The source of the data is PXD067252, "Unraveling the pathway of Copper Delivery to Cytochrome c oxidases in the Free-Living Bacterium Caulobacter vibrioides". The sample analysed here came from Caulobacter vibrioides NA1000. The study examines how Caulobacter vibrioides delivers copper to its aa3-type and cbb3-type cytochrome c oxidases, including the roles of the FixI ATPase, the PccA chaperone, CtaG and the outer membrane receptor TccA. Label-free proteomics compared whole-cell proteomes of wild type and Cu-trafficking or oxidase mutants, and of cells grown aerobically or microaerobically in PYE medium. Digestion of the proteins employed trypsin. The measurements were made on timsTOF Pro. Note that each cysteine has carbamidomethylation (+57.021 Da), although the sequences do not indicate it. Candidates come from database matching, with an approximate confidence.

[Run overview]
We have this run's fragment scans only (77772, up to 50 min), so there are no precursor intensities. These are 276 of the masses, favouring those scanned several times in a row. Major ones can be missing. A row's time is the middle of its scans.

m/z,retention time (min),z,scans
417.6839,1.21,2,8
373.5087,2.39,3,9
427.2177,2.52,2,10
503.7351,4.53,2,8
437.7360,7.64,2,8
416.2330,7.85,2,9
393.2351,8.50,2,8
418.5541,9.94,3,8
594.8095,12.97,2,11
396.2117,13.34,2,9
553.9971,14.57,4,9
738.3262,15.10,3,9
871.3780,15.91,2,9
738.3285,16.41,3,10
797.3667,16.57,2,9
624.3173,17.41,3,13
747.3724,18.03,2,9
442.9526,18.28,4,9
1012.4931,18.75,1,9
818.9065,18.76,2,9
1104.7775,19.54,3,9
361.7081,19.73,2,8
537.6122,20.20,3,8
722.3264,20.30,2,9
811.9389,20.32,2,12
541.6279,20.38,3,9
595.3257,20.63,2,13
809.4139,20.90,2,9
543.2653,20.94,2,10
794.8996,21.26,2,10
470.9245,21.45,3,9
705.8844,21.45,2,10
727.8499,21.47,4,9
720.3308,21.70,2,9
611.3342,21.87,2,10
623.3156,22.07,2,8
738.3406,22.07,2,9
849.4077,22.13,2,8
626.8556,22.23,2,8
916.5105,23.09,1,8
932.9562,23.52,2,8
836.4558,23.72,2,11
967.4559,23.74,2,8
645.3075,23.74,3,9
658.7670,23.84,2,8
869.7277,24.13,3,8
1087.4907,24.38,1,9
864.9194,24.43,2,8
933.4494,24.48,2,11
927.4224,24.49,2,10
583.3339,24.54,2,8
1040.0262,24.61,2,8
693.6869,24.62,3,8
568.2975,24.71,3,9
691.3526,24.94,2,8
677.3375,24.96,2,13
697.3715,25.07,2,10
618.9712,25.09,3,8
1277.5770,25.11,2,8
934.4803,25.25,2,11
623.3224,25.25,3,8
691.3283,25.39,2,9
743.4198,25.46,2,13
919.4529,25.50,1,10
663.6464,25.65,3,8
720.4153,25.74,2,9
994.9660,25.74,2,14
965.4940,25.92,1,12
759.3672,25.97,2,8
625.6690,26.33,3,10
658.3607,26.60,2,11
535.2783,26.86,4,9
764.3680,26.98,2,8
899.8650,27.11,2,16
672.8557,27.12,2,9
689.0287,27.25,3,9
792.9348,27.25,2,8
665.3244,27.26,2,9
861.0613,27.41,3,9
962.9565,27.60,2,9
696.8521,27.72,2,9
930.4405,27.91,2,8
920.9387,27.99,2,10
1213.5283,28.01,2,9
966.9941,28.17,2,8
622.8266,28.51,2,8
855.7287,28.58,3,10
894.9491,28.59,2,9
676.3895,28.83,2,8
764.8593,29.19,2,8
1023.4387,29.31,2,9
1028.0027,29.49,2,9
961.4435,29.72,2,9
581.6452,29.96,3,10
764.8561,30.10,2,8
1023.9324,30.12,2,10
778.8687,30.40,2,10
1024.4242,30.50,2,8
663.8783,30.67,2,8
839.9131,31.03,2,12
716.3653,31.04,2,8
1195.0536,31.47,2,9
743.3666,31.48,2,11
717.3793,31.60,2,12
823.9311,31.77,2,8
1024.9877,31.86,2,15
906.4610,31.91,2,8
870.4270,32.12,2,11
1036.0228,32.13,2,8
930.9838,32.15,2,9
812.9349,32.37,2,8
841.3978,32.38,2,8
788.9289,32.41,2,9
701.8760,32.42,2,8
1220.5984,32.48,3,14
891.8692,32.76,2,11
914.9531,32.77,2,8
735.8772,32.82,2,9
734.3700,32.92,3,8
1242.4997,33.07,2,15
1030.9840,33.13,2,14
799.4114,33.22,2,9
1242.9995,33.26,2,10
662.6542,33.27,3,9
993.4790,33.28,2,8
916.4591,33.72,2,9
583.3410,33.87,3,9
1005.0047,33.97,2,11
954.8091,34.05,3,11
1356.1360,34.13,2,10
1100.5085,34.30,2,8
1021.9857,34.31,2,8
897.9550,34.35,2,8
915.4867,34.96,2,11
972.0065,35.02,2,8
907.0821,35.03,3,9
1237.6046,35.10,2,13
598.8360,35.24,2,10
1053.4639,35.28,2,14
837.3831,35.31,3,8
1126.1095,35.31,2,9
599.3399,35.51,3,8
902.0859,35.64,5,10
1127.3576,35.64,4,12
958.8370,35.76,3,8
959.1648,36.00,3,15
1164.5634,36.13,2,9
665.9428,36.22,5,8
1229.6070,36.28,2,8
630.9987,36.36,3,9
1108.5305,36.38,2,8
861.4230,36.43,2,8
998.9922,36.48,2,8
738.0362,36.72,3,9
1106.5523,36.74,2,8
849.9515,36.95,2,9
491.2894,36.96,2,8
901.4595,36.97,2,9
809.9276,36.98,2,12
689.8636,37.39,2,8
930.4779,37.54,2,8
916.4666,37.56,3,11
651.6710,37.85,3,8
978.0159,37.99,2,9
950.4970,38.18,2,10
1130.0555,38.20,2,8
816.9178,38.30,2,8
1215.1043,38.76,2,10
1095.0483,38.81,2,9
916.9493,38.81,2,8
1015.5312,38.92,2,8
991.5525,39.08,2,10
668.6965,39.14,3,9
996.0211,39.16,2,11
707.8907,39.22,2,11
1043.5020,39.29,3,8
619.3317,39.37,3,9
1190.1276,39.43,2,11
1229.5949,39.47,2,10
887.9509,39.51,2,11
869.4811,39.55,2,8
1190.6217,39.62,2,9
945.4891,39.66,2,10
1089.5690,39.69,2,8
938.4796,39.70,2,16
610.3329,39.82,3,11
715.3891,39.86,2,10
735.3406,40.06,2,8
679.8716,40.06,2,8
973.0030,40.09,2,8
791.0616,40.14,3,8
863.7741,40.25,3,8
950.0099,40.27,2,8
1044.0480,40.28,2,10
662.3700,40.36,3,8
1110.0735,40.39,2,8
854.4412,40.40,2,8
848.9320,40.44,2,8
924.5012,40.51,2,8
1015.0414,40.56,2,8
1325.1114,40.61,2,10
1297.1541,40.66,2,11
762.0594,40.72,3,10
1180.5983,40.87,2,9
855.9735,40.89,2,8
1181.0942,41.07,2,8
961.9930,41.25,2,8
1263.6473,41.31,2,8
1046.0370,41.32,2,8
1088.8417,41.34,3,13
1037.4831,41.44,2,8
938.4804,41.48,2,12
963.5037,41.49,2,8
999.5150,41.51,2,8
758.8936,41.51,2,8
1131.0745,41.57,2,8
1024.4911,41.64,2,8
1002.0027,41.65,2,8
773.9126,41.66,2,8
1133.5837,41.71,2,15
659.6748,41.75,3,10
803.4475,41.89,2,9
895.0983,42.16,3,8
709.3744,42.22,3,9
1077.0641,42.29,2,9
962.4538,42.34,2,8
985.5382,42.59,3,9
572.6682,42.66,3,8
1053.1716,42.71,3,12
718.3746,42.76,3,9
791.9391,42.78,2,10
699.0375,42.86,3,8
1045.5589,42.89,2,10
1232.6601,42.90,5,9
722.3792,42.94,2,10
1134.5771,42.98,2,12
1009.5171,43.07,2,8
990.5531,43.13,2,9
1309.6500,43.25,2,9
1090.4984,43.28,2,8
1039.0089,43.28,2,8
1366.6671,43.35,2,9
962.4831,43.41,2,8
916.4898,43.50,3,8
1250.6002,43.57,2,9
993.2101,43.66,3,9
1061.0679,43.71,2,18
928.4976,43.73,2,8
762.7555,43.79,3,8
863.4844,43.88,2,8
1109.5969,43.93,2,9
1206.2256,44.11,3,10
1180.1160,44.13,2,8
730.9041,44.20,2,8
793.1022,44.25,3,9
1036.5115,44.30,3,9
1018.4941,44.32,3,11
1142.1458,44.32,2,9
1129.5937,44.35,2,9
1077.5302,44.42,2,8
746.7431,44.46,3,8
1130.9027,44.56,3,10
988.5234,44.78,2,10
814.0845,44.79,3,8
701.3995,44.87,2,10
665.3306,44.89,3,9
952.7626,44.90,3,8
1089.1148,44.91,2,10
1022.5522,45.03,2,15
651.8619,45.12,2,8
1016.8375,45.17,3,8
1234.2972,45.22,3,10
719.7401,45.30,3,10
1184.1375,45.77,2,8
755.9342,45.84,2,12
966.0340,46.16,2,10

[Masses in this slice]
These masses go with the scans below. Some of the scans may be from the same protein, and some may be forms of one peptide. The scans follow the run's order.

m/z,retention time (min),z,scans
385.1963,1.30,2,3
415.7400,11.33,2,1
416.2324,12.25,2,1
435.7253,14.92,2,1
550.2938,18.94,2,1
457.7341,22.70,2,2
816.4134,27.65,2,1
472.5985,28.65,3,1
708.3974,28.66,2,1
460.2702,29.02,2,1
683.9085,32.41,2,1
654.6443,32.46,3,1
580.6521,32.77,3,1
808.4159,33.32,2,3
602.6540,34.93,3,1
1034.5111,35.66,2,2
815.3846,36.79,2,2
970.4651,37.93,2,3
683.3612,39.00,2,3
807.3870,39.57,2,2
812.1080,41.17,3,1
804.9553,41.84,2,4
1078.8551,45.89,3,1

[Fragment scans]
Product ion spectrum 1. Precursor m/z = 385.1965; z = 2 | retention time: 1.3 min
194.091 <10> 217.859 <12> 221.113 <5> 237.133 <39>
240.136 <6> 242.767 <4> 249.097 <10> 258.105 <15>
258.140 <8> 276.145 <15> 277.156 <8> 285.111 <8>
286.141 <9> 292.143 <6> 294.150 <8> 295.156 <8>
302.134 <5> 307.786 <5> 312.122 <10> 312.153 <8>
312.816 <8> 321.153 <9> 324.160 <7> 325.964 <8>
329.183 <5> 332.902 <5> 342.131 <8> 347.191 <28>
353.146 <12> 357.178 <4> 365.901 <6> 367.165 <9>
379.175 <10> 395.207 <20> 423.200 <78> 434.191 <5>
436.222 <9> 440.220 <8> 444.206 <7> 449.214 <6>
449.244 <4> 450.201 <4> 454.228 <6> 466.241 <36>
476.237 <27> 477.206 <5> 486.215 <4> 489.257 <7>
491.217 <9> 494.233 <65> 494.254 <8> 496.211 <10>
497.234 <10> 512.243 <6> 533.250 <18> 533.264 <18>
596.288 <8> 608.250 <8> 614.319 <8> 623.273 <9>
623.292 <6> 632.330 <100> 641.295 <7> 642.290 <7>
Call: HVGEAEK
Posterior probability: 0.99
Not ruled out: none found
Source protein: Carboxymethylenebutenolidase (CCNA_03874, A0A0H3CEA0)
Fragment annotation:
b2 237.133
internal-GEA 258.105
y2-H2O 258.140
b3-H2O 276.145
b3 294.150
y3-H2O 329.183
y3 347.191
b4 423.200
a5 466.241
y4 476.237
b5 494.233
y5 533.250
y6-H2O 614.319
b6 623.273
y6 632.330

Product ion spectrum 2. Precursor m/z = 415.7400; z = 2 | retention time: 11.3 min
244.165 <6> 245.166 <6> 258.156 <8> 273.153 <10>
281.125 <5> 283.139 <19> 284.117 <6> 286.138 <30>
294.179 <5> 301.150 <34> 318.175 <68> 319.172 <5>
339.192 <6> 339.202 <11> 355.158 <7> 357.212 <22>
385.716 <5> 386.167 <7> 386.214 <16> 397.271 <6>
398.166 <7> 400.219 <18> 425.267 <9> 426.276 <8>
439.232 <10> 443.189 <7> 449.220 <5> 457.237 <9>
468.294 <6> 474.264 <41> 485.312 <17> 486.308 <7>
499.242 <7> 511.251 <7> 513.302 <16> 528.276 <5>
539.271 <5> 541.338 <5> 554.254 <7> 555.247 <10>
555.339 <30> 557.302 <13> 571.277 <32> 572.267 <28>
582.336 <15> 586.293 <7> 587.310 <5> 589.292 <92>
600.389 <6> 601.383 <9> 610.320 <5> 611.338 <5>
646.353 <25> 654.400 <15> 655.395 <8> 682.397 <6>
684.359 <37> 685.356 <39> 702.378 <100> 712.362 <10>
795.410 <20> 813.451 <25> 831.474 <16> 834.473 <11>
Call: KLDGVNGK
Posterior probability: 0.98
Not ruled out: none found
Source protein: Carboxymethylenebutenolidase (CCNA_03874, A0A0H3CEA0)
Fragment annotation:
internal-LDG 286.138
y3-NH3 301.150
y3 318.175
b3-H2O 339.202
b3 357.212
internal-DGVN 386.167
y4-NH3 400.219
y5-NH3 457.237
y5 474.264
b5 513.302
y6-H2O 571.277
y6-NH3 572.267
y6 589.292
b6-NH3 610.320
b7 684.359
y7-NH3 685.356
y7 702.378

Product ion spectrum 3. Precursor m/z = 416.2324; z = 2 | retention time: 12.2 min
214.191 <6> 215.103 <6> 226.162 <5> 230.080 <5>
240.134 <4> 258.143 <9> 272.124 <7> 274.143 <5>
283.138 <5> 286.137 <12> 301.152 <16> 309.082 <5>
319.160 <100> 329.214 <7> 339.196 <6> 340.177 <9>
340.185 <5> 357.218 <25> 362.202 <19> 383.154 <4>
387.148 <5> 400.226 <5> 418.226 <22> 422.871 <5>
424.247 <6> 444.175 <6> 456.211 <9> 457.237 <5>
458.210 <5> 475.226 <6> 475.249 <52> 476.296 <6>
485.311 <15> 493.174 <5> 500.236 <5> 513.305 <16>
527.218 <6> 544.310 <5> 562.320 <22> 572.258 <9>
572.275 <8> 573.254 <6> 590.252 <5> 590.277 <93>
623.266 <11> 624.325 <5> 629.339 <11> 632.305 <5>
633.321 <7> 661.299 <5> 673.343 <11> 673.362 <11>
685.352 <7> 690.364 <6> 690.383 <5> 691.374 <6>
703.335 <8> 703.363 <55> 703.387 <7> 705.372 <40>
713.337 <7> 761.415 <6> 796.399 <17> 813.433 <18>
Against scan 2, the neutral mass is about 0.98 Da heavier. Recurring here: scan 2's b3 and b5. Moved by the same mass: that scan's b7 to 685.352, y3 to 319.160, y5 to 475.249, y6 to 590.277, y7 to 703.363.
Call: KLDGVN(+0.98)GK
Posterior probability: 0.65
Not ruled out: none found
Source protein: Carboxymethylenebutenolidase (CCNA_03874, A0A0H3CEA0), if the peptide is right
Fragment annotation:
a2 214.191
internal-VN(+0.98) 215.103
internal-DGV 272.124
internal-LDG 286.137
y3-H2O 301.152
y3 319.160
a3 329.214
b3-H2O 339.196
b3-NH3 340.185
b3 357.218
internal-DGVN(+0.98) 387.148
y4 418.226
y5 475.249
a5 485.311
b5 513.305
y6-H2O 572.275
y6-NH3 573.254
y6 590.277
b7 685.352
y7 703.363

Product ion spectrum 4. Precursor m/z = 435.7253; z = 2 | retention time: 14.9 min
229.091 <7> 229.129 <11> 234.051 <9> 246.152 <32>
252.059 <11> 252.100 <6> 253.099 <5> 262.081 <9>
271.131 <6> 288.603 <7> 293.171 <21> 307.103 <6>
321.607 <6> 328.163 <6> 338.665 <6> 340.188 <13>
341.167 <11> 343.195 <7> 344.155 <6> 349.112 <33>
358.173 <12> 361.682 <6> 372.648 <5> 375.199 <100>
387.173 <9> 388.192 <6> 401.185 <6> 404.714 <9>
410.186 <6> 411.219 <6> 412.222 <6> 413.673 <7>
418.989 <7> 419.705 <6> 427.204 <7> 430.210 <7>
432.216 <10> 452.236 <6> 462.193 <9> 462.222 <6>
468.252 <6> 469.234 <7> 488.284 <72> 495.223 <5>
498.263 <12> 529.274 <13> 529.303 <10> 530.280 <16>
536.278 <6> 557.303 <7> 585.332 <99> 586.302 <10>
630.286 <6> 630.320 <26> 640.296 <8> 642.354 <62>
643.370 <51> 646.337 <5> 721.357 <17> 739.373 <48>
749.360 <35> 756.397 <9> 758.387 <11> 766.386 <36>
Call: NNGPIEAR
Posterior probability: 0.99
Not ruled out: none found
Source protein: Aminoacyl peptidase (CCNA_02753, A0A0H3C9W9)
Fragment annotation:
b2 229.091
y2-NH3 229.129
y2 246.152
y5²⁺ 293.171
internal-PIE 340.188
y3-NH3 358.173
y3 375.199
internal-PIEA 411.219
p-NH3²⁺ 427.204
y4 488.284
y5 585.332
y6 642.354
y7-NH3 739.373
y7 756.397

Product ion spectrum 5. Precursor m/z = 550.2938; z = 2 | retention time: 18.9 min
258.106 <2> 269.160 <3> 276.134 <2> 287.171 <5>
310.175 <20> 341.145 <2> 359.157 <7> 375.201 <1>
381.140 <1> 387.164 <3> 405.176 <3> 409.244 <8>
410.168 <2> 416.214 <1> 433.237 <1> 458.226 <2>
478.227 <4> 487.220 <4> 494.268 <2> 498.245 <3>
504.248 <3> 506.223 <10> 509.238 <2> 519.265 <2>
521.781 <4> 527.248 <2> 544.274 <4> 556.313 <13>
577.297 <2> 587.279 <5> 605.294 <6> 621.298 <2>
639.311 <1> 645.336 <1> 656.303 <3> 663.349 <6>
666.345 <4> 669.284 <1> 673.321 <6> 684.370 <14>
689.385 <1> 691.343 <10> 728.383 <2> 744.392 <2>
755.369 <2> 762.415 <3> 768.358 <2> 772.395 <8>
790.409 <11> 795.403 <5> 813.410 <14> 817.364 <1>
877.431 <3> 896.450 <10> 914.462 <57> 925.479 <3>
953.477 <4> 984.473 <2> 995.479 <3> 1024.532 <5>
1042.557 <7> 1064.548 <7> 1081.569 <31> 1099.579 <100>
Call: GKTEQFVYK
Posterior probability: 0.99
Not ruled out: none found
Source protein: Methyltransferase (CCNA_01415, A0A0H3C813)
Fragment annotation:
internal-EQ 258.106
b3-H2O 269.160
internal-QF 276.134
b3 287.171
y2 310.175
internal-TEQ-H2O 341.145
internal-TEQ 359.157
internal-QFV 375.201
internal-EQF-H2O 387.164
internal-EQF 405.176
y3 409.244
b4 416.214
internal-EQFV 504.248
internal-TEQF 506.223
y8²⁺ 521.781
b5-NH3 527.248
b5 544.274
y4 556.313
a6 663.349
y5 684.370
b6 691.343
a7 762.415
b7-H2O 772.395
b7 790.409
y6-H2O 795.403
y6 813.410
y7-H2O 896.450
y7 914.462
a8 925.479
b8 953.477
y8 1042.557
p 1099.579

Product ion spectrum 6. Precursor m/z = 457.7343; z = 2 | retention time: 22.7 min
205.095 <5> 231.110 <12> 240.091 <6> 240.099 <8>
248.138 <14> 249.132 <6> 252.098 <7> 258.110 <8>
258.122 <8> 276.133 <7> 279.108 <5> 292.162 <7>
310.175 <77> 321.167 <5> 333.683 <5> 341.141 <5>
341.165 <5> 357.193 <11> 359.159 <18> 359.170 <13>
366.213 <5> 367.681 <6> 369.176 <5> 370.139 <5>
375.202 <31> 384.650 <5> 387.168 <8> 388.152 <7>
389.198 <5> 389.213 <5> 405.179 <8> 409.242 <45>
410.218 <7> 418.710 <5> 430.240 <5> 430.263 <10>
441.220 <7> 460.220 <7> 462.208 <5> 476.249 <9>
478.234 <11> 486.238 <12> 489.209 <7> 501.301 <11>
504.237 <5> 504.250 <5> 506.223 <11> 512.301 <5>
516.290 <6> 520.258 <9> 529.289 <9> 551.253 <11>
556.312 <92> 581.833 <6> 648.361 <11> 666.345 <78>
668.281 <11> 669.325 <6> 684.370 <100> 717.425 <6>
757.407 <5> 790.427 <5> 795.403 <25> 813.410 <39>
Against scan 5, the neutral mass is about 185.12 Da lighter. Recurring here: that scan's y2, y3, y4, y5 and y6. Shifted by that mass: that scan's b5 to 359.159 (b3 here), b6 to 506.223 (b4 here).
Call: TEQFVYK
Posterior probability: 0.99
Not ruled out: none found
Source protein: Methyltransferase (CCNA_01415, A0A0H3C813)
Fragment annotation:
internal-EQ-H2O 240.099
internal-QF-CO 248.138
internal-EQ 258.110
internal-QF 276.133
y2-H2O 292.162
y2 310.175
b3-H2O 341.141
b3 359.159
internal-QFV 375.202
y3 409.242
b4 506.223
y4 556.312
y5 684.370
y6-H2O 795.403
y6 813.410

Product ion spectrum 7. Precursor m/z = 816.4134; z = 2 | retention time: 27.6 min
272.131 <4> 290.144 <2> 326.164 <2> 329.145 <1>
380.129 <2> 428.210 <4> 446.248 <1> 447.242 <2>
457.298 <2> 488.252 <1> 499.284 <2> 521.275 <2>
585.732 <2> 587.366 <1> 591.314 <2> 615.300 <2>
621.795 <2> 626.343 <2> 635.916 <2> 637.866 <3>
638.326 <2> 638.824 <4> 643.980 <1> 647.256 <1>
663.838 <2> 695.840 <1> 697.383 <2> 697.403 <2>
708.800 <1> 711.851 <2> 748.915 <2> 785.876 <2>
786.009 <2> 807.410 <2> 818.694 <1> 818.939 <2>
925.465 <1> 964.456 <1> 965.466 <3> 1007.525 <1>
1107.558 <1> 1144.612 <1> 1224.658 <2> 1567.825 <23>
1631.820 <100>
Call: AAVDAVVAM(+15.99)GVADRDR
Posterior probability: 0.90
Not ruled out: none found
Source protein: Aminoacyl peptidase (CCNA_02753, A0A0H3C9W9)
Fragment annotation:
y2-H2O 272.131
y2 290.144
b5 428.210
y3 446.248
b7 626.343
y12²⁺ 638.326
y13-CH4SO²⁺ 663.838
y13²⁺ 695.840
b8 697.383
p-H2O²⁺ 807.410

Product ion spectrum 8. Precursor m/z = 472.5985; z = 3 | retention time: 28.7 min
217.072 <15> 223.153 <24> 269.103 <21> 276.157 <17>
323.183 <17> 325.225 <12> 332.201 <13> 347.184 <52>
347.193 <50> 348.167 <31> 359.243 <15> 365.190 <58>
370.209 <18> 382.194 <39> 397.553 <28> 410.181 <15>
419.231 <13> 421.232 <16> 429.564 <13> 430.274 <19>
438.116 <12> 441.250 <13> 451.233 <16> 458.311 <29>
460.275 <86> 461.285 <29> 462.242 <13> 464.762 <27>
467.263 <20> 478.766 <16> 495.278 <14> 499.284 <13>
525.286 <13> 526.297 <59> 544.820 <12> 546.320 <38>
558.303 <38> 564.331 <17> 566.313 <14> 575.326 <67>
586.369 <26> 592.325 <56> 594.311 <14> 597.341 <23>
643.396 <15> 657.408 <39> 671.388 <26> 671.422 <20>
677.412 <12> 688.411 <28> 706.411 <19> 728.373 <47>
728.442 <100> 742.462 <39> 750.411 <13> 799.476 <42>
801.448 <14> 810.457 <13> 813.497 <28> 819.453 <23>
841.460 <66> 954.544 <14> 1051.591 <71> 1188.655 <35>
Call: LNHPLLMHIAEK
Posterior probability: 0.99
Not ruled out: none found
Source protein: Carboxymethylenebutenolidase (CCNA_03874, A0A0H3CEA0)
Fragment annotation:
internal-MH 269.103
y2 276.157
b3-H2O 347.184
y3 347.193
b3-NH3 348.167
b3 365.190
y7²⁺ 421.232
y4 460.275
internal-HPLL 461.285
b4 462.242
b8²⁺ 478.766
y9²⁺ 526.297
b5-NH3 558.303
b5 575.326
internal-PLLMH 592.325
y5 597.341
b6-NH3 671.388
b6 688.411
y6 728.373
b7-H2O 801.448
b7 819.453
y7 841.460
y8 954.544
y9 1051.591
y10 1188.655

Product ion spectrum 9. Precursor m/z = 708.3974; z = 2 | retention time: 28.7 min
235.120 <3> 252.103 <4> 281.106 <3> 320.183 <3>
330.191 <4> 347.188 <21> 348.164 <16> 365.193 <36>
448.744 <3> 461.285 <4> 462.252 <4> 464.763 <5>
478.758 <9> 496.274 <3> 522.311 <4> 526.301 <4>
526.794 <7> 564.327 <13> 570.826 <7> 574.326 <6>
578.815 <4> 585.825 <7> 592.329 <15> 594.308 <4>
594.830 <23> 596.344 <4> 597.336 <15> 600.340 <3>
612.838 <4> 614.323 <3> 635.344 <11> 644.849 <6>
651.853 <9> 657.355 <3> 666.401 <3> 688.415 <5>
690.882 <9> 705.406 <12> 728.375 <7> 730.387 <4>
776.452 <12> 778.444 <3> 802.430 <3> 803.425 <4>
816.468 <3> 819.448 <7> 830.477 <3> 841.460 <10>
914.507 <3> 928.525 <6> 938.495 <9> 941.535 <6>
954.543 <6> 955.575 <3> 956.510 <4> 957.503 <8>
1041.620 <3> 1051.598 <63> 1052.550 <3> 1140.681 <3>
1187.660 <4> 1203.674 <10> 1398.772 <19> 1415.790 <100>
Same neutral mass as scan 8, in a different charge state and at about the same time. Recurring here: scan 8's b8²⁺, y3, y5, y6, y7, y8, y9 and y9²⁺.
Call: LNHPLLMHIAEK
Posterior probability: 0.99
Not ruled out: none found
Source protein: Carboxymethylenebutenolidase (CCNA_03874, A0A0H3CEA0)
Fragment annotation:
internal-HP 235.120
y3 347.188
b3-NH3 348.164
b3 365.193
internal-HPLL 461.285
b4 462.252
b8²⁺ 478.758
y9²⁺ 526.301
b9-NH3²⁺ 526.794
b10²⁺ 570.826
y10-H2O²⁺ 585.825
internal-PLLMH 592.329
y10²⁺ 594.830
y5 597.336
b11²⁺ 635.344
y11²⁺ 651.853
b6 688.415
internal-PLLMHI 705.406
y6 728.375
b7-NH3 802.430
b7 819.448
y7 841.460
b8-H2O 938.495
y8 954.543
b8 956.510
y9 1051.598
p 1415.790

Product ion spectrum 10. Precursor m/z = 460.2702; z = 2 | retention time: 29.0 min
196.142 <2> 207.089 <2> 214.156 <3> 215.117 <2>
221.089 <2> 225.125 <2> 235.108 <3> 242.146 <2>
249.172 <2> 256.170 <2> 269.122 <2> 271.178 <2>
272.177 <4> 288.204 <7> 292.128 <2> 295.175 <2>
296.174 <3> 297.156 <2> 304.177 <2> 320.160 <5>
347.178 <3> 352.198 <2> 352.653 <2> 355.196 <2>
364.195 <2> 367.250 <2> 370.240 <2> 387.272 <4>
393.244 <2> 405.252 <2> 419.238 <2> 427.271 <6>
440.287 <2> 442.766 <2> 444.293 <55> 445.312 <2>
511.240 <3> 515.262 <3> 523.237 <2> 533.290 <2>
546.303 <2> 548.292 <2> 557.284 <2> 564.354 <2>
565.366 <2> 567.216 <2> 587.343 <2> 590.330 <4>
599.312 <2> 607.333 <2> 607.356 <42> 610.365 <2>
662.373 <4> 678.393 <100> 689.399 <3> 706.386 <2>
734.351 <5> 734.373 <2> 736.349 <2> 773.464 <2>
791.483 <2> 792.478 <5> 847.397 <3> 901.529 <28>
Call: QIAYGVIR
Posterior probability: 0.99
Not ruled out: none found
Source protein: Glutathione S-transferase (CCNA_02516, A0A0H3CAQ4)
Fragment annotation:
a2 214.156
b2-NH3 225.125
internal-AY 235.108
y2-NH3 271.178
y2 288.204
internal-AYG 292.128
b3-H2O 295.175
y5²⁺ 304.177
internal-YGV 320.160
y3-NH3 370.240
y3 387.272
y4-NH3 427.271
y4 444.293
b5-H2O 515.262
y5-NH3 590.330
y5 607.356
y6 678.393
y7 791.483

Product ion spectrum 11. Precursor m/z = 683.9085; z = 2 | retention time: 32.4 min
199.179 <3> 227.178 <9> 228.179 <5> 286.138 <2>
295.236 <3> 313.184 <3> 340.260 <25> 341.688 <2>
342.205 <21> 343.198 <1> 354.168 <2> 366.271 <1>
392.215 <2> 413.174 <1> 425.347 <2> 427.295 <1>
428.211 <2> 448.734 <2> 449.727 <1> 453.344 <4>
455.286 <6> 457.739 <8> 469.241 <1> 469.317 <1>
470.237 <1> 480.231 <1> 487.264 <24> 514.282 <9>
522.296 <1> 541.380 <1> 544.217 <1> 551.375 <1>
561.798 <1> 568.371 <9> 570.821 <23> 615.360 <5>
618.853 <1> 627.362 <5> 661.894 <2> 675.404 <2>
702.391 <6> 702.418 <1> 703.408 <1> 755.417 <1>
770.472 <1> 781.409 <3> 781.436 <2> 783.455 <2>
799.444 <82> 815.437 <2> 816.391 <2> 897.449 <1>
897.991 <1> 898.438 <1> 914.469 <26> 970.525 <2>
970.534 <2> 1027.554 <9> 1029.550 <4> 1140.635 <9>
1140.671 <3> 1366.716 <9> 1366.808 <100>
Call: LILIDPSKPGTGR
Posterior probability: 0.99
Not ruled out: none found
Source protein: Aminoacyl peptidase (CCNA_02753, A0A0H3C9W9)
Fragment annotation:
a2 199.179
b2 227.178
b3 340.260
internal-LID 342.205
a4 425.347
y9-H2O²⁺ 448.734
b4 453.344
internal-ILID 455.286
y9²⁺ 457.739
y5-NH3 470.237
y5 487.264
y10²⁺ 514.282
b5 568.371
y11²⁺ 570.821
y6 615.360
y12-NH3²⁺ 618.853
y12²⁺ 627.362
y7 702.391
y8-H2O 781.436
y8 799.444
y9-NH3 897.449
y9 914.469
y10 1027.554
y11 1140.635
p 1366.808

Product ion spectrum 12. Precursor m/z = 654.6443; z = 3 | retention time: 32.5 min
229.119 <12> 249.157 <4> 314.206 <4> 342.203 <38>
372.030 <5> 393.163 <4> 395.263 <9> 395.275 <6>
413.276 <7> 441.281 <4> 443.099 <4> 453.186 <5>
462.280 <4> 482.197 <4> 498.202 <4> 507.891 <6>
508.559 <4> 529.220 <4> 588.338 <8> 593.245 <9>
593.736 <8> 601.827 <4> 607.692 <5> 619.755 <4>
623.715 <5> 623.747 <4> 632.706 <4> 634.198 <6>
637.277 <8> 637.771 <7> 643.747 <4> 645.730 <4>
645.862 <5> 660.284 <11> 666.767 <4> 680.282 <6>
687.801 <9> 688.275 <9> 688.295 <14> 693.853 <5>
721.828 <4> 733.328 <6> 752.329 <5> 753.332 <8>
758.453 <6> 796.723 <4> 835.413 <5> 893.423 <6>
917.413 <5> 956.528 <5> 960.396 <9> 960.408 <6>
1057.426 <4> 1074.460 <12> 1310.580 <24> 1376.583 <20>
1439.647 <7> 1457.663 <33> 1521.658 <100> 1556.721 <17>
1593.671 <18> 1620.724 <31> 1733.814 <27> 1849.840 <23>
Call: LDLVFTAQNYHDM(+15.99)HNK
Posterior probability: 0.99
Not ruled out: none found
Source protein: Methyltransferase (CCNA_01415, A0A0H3C813)
Fragment annotation:
b2 229.119
a3 314.206
b3 342.203
y8-NH3²⁺ 529.220
b5 588.338
y9-NH3²⁺ 593.245
y10²⁺ 637.277
y5 660.284
y11²⁺ 687.801
y12-H2O²⁺ 752.329
y7 960.396
y8-NH3 1057.426
y8 1074.460
y12-CH4SO 1457.663
y12 1521.658
y13-CH4SO 1556.721
y13 1620.724
y14 1733.814

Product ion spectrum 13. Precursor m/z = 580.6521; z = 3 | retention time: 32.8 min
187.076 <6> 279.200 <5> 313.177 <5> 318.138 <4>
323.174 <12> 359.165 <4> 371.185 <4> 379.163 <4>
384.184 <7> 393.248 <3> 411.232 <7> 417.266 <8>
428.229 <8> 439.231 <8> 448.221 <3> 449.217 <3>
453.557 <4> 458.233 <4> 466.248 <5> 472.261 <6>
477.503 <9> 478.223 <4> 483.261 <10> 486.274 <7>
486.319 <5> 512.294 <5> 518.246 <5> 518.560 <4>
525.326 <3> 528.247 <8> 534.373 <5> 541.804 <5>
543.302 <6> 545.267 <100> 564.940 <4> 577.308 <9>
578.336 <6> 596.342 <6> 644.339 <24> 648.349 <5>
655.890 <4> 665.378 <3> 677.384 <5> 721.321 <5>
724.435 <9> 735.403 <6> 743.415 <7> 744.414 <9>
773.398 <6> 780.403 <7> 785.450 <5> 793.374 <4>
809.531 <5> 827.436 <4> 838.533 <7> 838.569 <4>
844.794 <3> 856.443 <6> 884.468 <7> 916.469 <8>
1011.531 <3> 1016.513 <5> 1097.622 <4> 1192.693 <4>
Call: LKPGQTVLCVVPESGR
Posterior probability: 0.90
Not ruled out: none found
Source protein: 3-oxoacyl-(Acyl-carrier-protein) synthase III (CCNA_00908, A0A0H3C4X0)
Fragment annotation:
y4 448.221
internal-VLCV 472.261
internal-PGQTV 483.261
y5-NH3 528.247
y5 545.267
internal-PGQTVL 596.342
y6 644.339
b7 724.435
y7 743.415
y9 1016.513

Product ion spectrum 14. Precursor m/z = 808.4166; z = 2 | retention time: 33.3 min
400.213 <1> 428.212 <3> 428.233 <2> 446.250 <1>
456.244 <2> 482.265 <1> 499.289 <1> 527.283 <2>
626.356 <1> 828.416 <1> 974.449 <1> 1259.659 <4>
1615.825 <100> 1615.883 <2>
Compared with scan 7, this peptide measures about 15.99 Da lighter. Recurring here: scan 7's b5, b7 and y3.
Call: AAVDAVVAMGVADRDR
Posterior probability: 0.90
Not ruled out: none found
Source protein: Aminoacyl peptidase (CCNA_02753, A0A0H3C9W9)
Fragment annotation:
b5 428.212
y3-H2O 428.233
y3 446.250
a6 499.289
b6 527.283
b7 626.356
b9 828.416
y12 1259.659
p 1615.825

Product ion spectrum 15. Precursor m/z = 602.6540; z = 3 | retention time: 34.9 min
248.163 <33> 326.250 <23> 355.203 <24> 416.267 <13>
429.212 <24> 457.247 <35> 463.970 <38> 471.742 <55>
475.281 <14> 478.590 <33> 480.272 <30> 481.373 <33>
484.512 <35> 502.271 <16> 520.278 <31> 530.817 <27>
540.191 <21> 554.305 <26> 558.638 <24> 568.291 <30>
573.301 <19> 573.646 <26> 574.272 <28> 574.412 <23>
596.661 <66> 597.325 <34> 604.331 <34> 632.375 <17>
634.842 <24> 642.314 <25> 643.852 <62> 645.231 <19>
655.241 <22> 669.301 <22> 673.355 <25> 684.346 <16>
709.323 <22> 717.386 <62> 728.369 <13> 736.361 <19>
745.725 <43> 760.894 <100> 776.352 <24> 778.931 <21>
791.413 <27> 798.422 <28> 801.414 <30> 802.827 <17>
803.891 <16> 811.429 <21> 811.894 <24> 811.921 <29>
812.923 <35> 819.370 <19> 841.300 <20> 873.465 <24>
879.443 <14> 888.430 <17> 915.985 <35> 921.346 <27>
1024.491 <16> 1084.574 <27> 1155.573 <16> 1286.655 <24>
Call: ALTSFPDRAPQFAGVTK
Posterior probability: 0.90
Not ruled out: none found
Source protein: Aminoacyl peptidase (CCNA_02753, A0A0H3C9W9)
Fragment annotation:
y2 248.163
b4-H2O 355.203
b9-NH3²⁺ 471.742
y5 475.281
b5-H2O 502.271
b5 520.278
p-H2O³⁺ 596.661
y12-H2O²⁺ 634.842
y12²⁺ 643.852
y13²⁺ 717.386
y14²⁺ 760.894
y15²⁺ 811.429

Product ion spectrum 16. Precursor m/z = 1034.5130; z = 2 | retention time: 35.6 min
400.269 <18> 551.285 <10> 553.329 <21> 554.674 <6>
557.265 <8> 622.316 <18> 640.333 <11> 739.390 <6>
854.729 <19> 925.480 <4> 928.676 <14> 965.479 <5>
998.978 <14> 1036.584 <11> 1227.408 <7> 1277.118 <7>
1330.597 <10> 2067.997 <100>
Call: ADAPATLVWAEAQDGGDPRK
Posterior probability: 0.90
Not ruled out: none found
Source protein: Aminoacyl peptidase (CCNA_02753, A0A0H3C9W9)
Fragment annotation:
y3 400.269
b7-H2O 622.316
b7 640.333
b8 739.390
b9 925.480
y19²⁺ 998.978

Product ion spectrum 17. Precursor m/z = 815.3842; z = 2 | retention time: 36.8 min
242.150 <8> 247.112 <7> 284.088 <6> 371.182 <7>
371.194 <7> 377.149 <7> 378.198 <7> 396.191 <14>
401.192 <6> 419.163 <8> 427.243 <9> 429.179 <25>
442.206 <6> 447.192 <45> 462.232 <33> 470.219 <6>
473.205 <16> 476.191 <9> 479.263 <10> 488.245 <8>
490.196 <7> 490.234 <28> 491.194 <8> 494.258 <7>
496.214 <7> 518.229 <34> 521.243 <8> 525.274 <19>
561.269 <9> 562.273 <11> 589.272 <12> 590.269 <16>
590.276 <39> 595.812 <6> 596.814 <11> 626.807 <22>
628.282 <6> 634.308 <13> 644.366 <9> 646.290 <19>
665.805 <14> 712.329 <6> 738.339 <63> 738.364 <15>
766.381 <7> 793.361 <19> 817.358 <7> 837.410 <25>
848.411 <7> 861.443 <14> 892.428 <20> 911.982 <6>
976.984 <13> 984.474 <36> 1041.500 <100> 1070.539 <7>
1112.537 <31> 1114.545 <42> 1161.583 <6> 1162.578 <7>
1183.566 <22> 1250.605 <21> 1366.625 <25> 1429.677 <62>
Call: AEVM(+15.99)AAGFVFEGETR
Posterior probability: 0.99
Not ruled out: none found
Source protein: Methyltransferase (CCNA_01415, A0A0H3C813)
Fragment annotation:
internal-VM(+15.99) 247.112
b4-H2O 429.179
b4 447.192
y4 462.232
a5 490.234
b5 518.229
a6 561.269
b6 589.272
b7-H2O 628.282
b7 646.290
y12²⁺ 665.805
y6 738.339
b8 793.361
y7 837.410
b9 892.428
y8 984.474
y9 1041.500
y10 1112.537
y11 1183.566
y13 1429.677

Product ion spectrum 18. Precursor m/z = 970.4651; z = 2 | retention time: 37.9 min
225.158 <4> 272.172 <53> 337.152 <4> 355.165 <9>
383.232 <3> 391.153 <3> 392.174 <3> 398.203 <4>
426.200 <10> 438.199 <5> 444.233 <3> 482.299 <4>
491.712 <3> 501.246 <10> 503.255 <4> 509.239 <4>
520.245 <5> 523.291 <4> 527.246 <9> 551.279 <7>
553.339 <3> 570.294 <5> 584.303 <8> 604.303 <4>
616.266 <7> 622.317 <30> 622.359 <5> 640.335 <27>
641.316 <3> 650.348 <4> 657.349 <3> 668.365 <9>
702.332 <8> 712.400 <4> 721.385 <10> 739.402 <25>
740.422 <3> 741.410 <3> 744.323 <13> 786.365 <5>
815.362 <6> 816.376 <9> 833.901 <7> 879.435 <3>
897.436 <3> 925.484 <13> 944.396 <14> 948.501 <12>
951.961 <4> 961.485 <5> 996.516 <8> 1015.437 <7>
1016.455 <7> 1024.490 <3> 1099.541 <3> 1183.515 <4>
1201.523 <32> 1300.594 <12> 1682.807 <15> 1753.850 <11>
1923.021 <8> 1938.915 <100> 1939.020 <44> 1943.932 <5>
Compared with scan 16, this peptide measures about 128.10 Da lighter. Shared peaks include scan 16's b7, b8 and b9. Shifted by that mass: that scan's y3 to 272.172 (y2 here).
Call: ADAPATLVWAEAQDGGDPR
Posterior probability: 0.99
Not ruled out: none found
Source protein: Aminoacyl peptidase (CCNA_02753, A0A0H3C9W9)
Fragment annotation:
y2 272.172
b4-H2O 337.152
b4 355.165
internal-PATL 383.232
a5 398.203
b5 426.200
internal-PATLV 482.299
y5 501.246
b6-H2O 509.239
b6 527.246
y6 616.266
b7-H2O 622.317
b7 640.335
b8-H2O 721.385
b8 739.402
y7 744.323
y8 815.362
b9 925.484
y9 944.396
b10 996.516
y10 1015.437
y11-H2O 1183.515
y11 1201.523
y12 1300.594
y16 1682.807
y17 1753.850

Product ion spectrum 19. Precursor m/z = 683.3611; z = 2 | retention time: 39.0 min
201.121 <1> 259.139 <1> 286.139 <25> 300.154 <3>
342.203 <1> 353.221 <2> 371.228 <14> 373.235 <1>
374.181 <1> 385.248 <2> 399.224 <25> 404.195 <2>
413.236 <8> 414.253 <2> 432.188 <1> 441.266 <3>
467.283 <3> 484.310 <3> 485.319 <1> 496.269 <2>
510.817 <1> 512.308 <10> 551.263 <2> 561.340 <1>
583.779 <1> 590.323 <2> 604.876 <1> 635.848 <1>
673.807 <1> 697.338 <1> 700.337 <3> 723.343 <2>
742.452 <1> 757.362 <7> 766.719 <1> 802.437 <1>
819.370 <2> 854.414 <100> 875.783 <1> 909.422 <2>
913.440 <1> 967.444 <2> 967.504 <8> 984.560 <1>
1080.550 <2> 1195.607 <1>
Call: VADLIPGGGYFTR
Posterior probability: 0.99
Not ruled out: none found
Source protein: Methyltransferase (CCNA_01415, A0A0H3C813)
Fragment annotation:
y2-NH3 259.139
b3 286.139
internal-ADL 300.154
internal-DLI 342.203
a4 371.228
b4 399.224
internal-ADLI 413.236
internal-PGGGY 432.188
a5 484.310
b5 512.308
y6 700.337
y7 757.362
y8 854.414
y9 967.504
y11 1195.607

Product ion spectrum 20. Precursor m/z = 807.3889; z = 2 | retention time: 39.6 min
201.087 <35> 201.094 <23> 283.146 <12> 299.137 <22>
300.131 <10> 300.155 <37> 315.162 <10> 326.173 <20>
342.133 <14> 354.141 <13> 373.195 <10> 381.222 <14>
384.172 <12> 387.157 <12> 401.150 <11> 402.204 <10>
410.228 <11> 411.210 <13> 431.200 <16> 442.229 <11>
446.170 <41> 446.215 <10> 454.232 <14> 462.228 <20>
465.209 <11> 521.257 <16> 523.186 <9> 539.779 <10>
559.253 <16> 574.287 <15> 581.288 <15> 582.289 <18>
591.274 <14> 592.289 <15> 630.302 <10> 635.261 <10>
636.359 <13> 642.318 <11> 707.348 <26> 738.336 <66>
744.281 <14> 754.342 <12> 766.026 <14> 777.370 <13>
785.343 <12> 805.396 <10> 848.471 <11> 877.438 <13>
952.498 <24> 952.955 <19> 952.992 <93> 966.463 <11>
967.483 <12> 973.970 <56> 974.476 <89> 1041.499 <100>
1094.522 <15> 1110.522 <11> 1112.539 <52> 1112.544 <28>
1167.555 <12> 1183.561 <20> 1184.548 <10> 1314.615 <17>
Against scan 17, this peptide measures about 15.99 Da lighter. Recurring here: scan 17's y4, y6, y9, y10 and y11. Moved by the same mass: that scan's b4 to 431.200, b7 to 630.302, b8 to 777.370.
Call: AEVMAAGFVFEGETR
Posterior probability: 0.99
Not ruled out: none found
Source protein: Methyltransferase (CCNA_01415, A0A0H3C813)
Fragment annotation:
b2 201.087
b3 300.155
b4 431.200
y4 462.228
y9²⁺ 521.257
y5 591.274
y11²⁺ 592.289
b7 630.302
y13²⁺ 707.348
y6 738.336
b8 777.370
y8-H2O 966.463
y9 1041.499
y10-H2O 1094.522
y10 1112.539
y11 1183.561
y12 1314.615

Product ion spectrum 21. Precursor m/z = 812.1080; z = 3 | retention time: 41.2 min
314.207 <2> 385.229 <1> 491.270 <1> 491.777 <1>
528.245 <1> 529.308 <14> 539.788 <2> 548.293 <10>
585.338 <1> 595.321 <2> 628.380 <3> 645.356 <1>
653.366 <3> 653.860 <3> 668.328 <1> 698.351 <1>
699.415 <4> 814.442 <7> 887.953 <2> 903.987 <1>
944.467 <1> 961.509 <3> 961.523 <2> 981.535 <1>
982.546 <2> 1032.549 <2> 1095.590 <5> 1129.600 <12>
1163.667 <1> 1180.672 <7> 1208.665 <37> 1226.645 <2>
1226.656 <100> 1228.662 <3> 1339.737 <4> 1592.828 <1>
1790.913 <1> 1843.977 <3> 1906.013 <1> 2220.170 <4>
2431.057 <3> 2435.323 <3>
Call: TLVDRPLADNLPPAFDAVPTGVR
Posterior probability: 0.99
Not ruled out: none found
Source protein: Aminoacyl peptidase (CCNA_02753, A0A0H3C9W9)
Fragment annotation:
b3 314.207
b9²⁺ 491.270
internal-PPAFD 528.245
y5 529.308
b10-NH3²⁺ 539.788
b10²⁺ 548.293
b5 585.338
y6 628.380
b12²⁺ 653.366
y7 699.415
y8 814.442
y9 961.509
b9 981.535
y10 1032.549
b10 1095.590
y11 1129.600
a11 1180.672
b11 1208.665
y12 1226.656
y13 1339.737
b18 1906.013
y21 2220.170

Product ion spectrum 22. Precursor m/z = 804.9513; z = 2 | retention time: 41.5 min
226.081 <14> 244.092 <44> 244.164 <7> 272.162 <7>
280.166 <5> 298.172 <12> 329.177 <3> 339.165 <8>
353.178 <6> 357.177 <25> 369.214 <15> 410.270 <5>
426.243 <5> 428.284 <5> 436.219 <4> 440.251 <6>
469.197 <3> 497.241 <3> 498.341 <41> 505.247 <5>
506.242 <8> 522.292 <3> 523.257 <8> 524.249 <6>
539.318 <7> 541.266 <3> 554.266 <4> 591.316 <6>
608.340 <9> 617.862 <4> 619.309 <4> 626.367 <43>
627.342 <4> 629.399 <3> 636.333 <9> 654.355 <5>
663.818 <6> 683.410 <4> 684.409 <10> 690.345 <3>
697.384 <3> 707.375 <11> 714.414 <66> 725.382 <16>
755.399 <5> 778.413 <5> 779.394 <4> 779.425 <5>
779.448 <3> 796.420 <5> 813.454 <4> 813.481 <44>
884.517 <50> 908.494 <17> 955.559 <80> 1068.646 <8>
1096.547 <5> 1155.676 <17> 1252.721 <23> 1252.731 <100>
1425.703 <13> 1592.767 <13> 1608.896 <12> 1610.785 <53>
Call: ENLPSIAAVSEPILR
Posterior probability: 0.99
Not ruled out: none found
Source protein: Aminoacyl peptidase (CCNA_02753, A0A0H3C9W9)
Fragment annotation:
b2-H2O 226.081
b2 244.092
internal-SIA 272.162
b3-H2O 339.165
b3 357.177
internal-PSIA 369.214
b4-H2O 436.219
internal-PSIAA 440.251
y4 498.341
b5-H2O 523.257
internal-PSIAAV 539.318
b5 541.266
y12-H2O²⁺ 617.862
b6-H2O 636.333
b6 654.355
y13²⁺ 683.410
y6-NH3 697.384
b7-H2O 707.375
y6 714.414
b7 725.382
b8-H2O 778.413
b8-NH3 779.394
b8 796.420
y7 813.481
y8 884.517
y9 955.559
y10 1068.646
y11 1155.676
y12 1252.721
p 1608.896

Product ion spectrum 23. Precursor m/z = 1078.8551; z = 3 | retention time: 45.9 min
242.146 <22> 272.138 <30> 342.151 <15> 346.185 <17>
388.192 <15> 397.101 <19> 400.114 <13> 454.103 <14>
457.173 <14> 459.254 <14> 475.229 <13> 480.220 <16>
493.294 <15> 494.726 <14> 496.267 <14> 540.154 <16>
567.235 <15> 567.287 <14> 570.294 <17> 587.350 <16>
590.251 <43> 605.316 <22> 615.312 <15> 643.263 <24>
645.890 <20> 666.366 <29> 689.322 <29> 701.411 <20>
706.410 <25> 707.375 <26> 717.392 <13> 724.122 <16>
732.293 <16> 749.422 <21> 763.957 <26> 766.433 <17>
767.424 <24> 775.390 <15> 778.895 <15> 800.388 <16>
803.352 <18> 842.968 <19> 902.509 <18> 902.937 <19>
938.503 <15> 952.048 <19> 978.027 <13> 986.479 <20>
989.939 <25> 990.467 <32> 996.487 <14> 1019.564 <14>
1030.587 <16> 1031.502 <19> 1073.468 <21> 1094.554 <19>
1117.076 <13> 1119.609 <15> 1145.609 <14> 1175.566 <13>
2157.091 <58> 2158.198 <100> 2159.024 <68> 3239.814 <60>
Call: DGPLPLLMWAYPAEFTDAAVASQTVDEGNR
Posterior probability: 0.90
Not ruled out: none found
Source protein: Aminoacyl peptidase (CCNA_02753, A0A0H3C9W9)
Fragment annotation:
y2-NH3 272.138
y3 346.185
y4 475.229
y9-NH3²⁺ 494.726
y5 590.251
y6 689.322
b7 706.410
b10 1094.554
y11 1175.566
b20 2159.024

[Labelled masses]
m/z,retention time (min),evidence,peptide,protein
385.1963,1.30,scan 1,HVGEAEK,Carboxymethylenebutenolidase (A0A0H3CEA0)
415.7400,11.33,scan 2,KLDGVNGK,Carboxymethylenebutenolidase (A0A0H3CEA0)
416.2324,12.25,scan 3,KLDGVN(+0.98)GK (uncertain),"Carboxymethylenebutenolidase (A0A0H3CEA0), if the peptide is right"
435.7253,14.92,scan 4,NNGPIEAR,Aminoacyl peptidase (A0A0H3C9W9)
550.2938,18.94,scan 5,GKTEQFVYK,Methyltransferase (A0A0H3C813)
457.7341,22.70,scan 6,TEQFVYK,Methyltransferase (A0A0H3C813)
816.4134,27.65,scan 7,AAVDAVVAM(+15.99)GVADRDR,Aminoacyl peptidase (A0A0H3C9W9)
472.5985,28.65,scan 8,LNHPLLMHIAEK,Carboxymethylenebutenolidase (A0A0H3CEA0)
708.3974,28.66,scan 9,LNHPLLMHIAEK,Carboxymethylenebutenolidase (A0A0H3CEA0)
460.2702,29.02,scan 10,QIAYGVIR,Glutathione S-transferase (A0A0H3CAQ4)
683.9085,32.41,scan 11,LILIDPSKPGTGR,Aminoacyl peptidase (A0A0H3C9W9)
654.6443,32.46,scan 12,LDLVFTAQNYHDM(+15.99)HNK,Methyltransferase (A0A0H3C813)
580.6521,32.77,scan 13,LKPGQTVLCVVPESGR,3-oxoacyl-(Acyl-carrier-protein) synthase III (A0A0H3C4X0)
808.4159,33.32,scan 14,AAVDAVVAMGVADRDR,Aminoacyl peptidase (A0A0H3C9W9)
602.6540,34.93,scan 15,ALTSFPDRAPQFAGVTK,Aminoacyl peptidase (A0A0H3C9W9)
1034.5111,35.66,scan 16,ADAPATLVWAEAQDGGDPRK,Aminoacyl peptidase (A0A0H3C9W9)
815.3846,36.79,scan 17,AEVM(+15.99)AAGFVFEGETR,Methyltransferase (A0A0H3C813)
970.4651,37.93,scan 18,ADAPATLVWAEAQDGGDPR,Aminoacyl peptidase (A0A0H3C9W9)
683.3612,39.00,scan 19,VADLIPGGGYFTR,Methyltransferase (A0A0H3C813)
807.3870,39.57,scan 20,AEVMAAGFVFEGETR,Methyltransferase (A0A0H3C813)
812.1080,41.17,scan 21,TLVDRPLADNLPPAFDAVPTGVR,Aminoacyl peptidase (A0A0H3C9W9)
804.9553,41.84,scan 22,ENLPSIAAVSEPILR,Aminoacyl peptidase (A0A0H3C9W9)
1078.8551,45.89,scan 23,DGPLPLLMWAYPAEFTDAAVASQTVDEGNR,Aminoacyl peptidase (A0A0H3C9W9)

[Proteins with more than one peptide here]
- Scans 1, 2, 8 and 9: 3 peptides of Carboxymethylenebutenolidase (CCNA_03874, A0A0H3CEA0). These scans cover residues 107-114 and 150-168 of its 231 residues. Scan 3 may belong here too.
- Scans 4, 7, 11, 14, 15, 16, 18, 21, 22 and 23: 9 peptides of Aminoacyl peptidase (CCNA_02753, A0A0H3C9W9). These scans cover residues 67-81, 91-98, 308-330, 336-355, 409-421, 536-552, 580-609 and 658-673 of its 819 residues.
- Scans 5, 6, 12, 17, 19 and 20: 5 peptides of Methyltransferase (CCNA_01415, A0A0H3C813). These scans cover residues 79-91, 149-164, 217-231 and 251-259 of its 265 residues.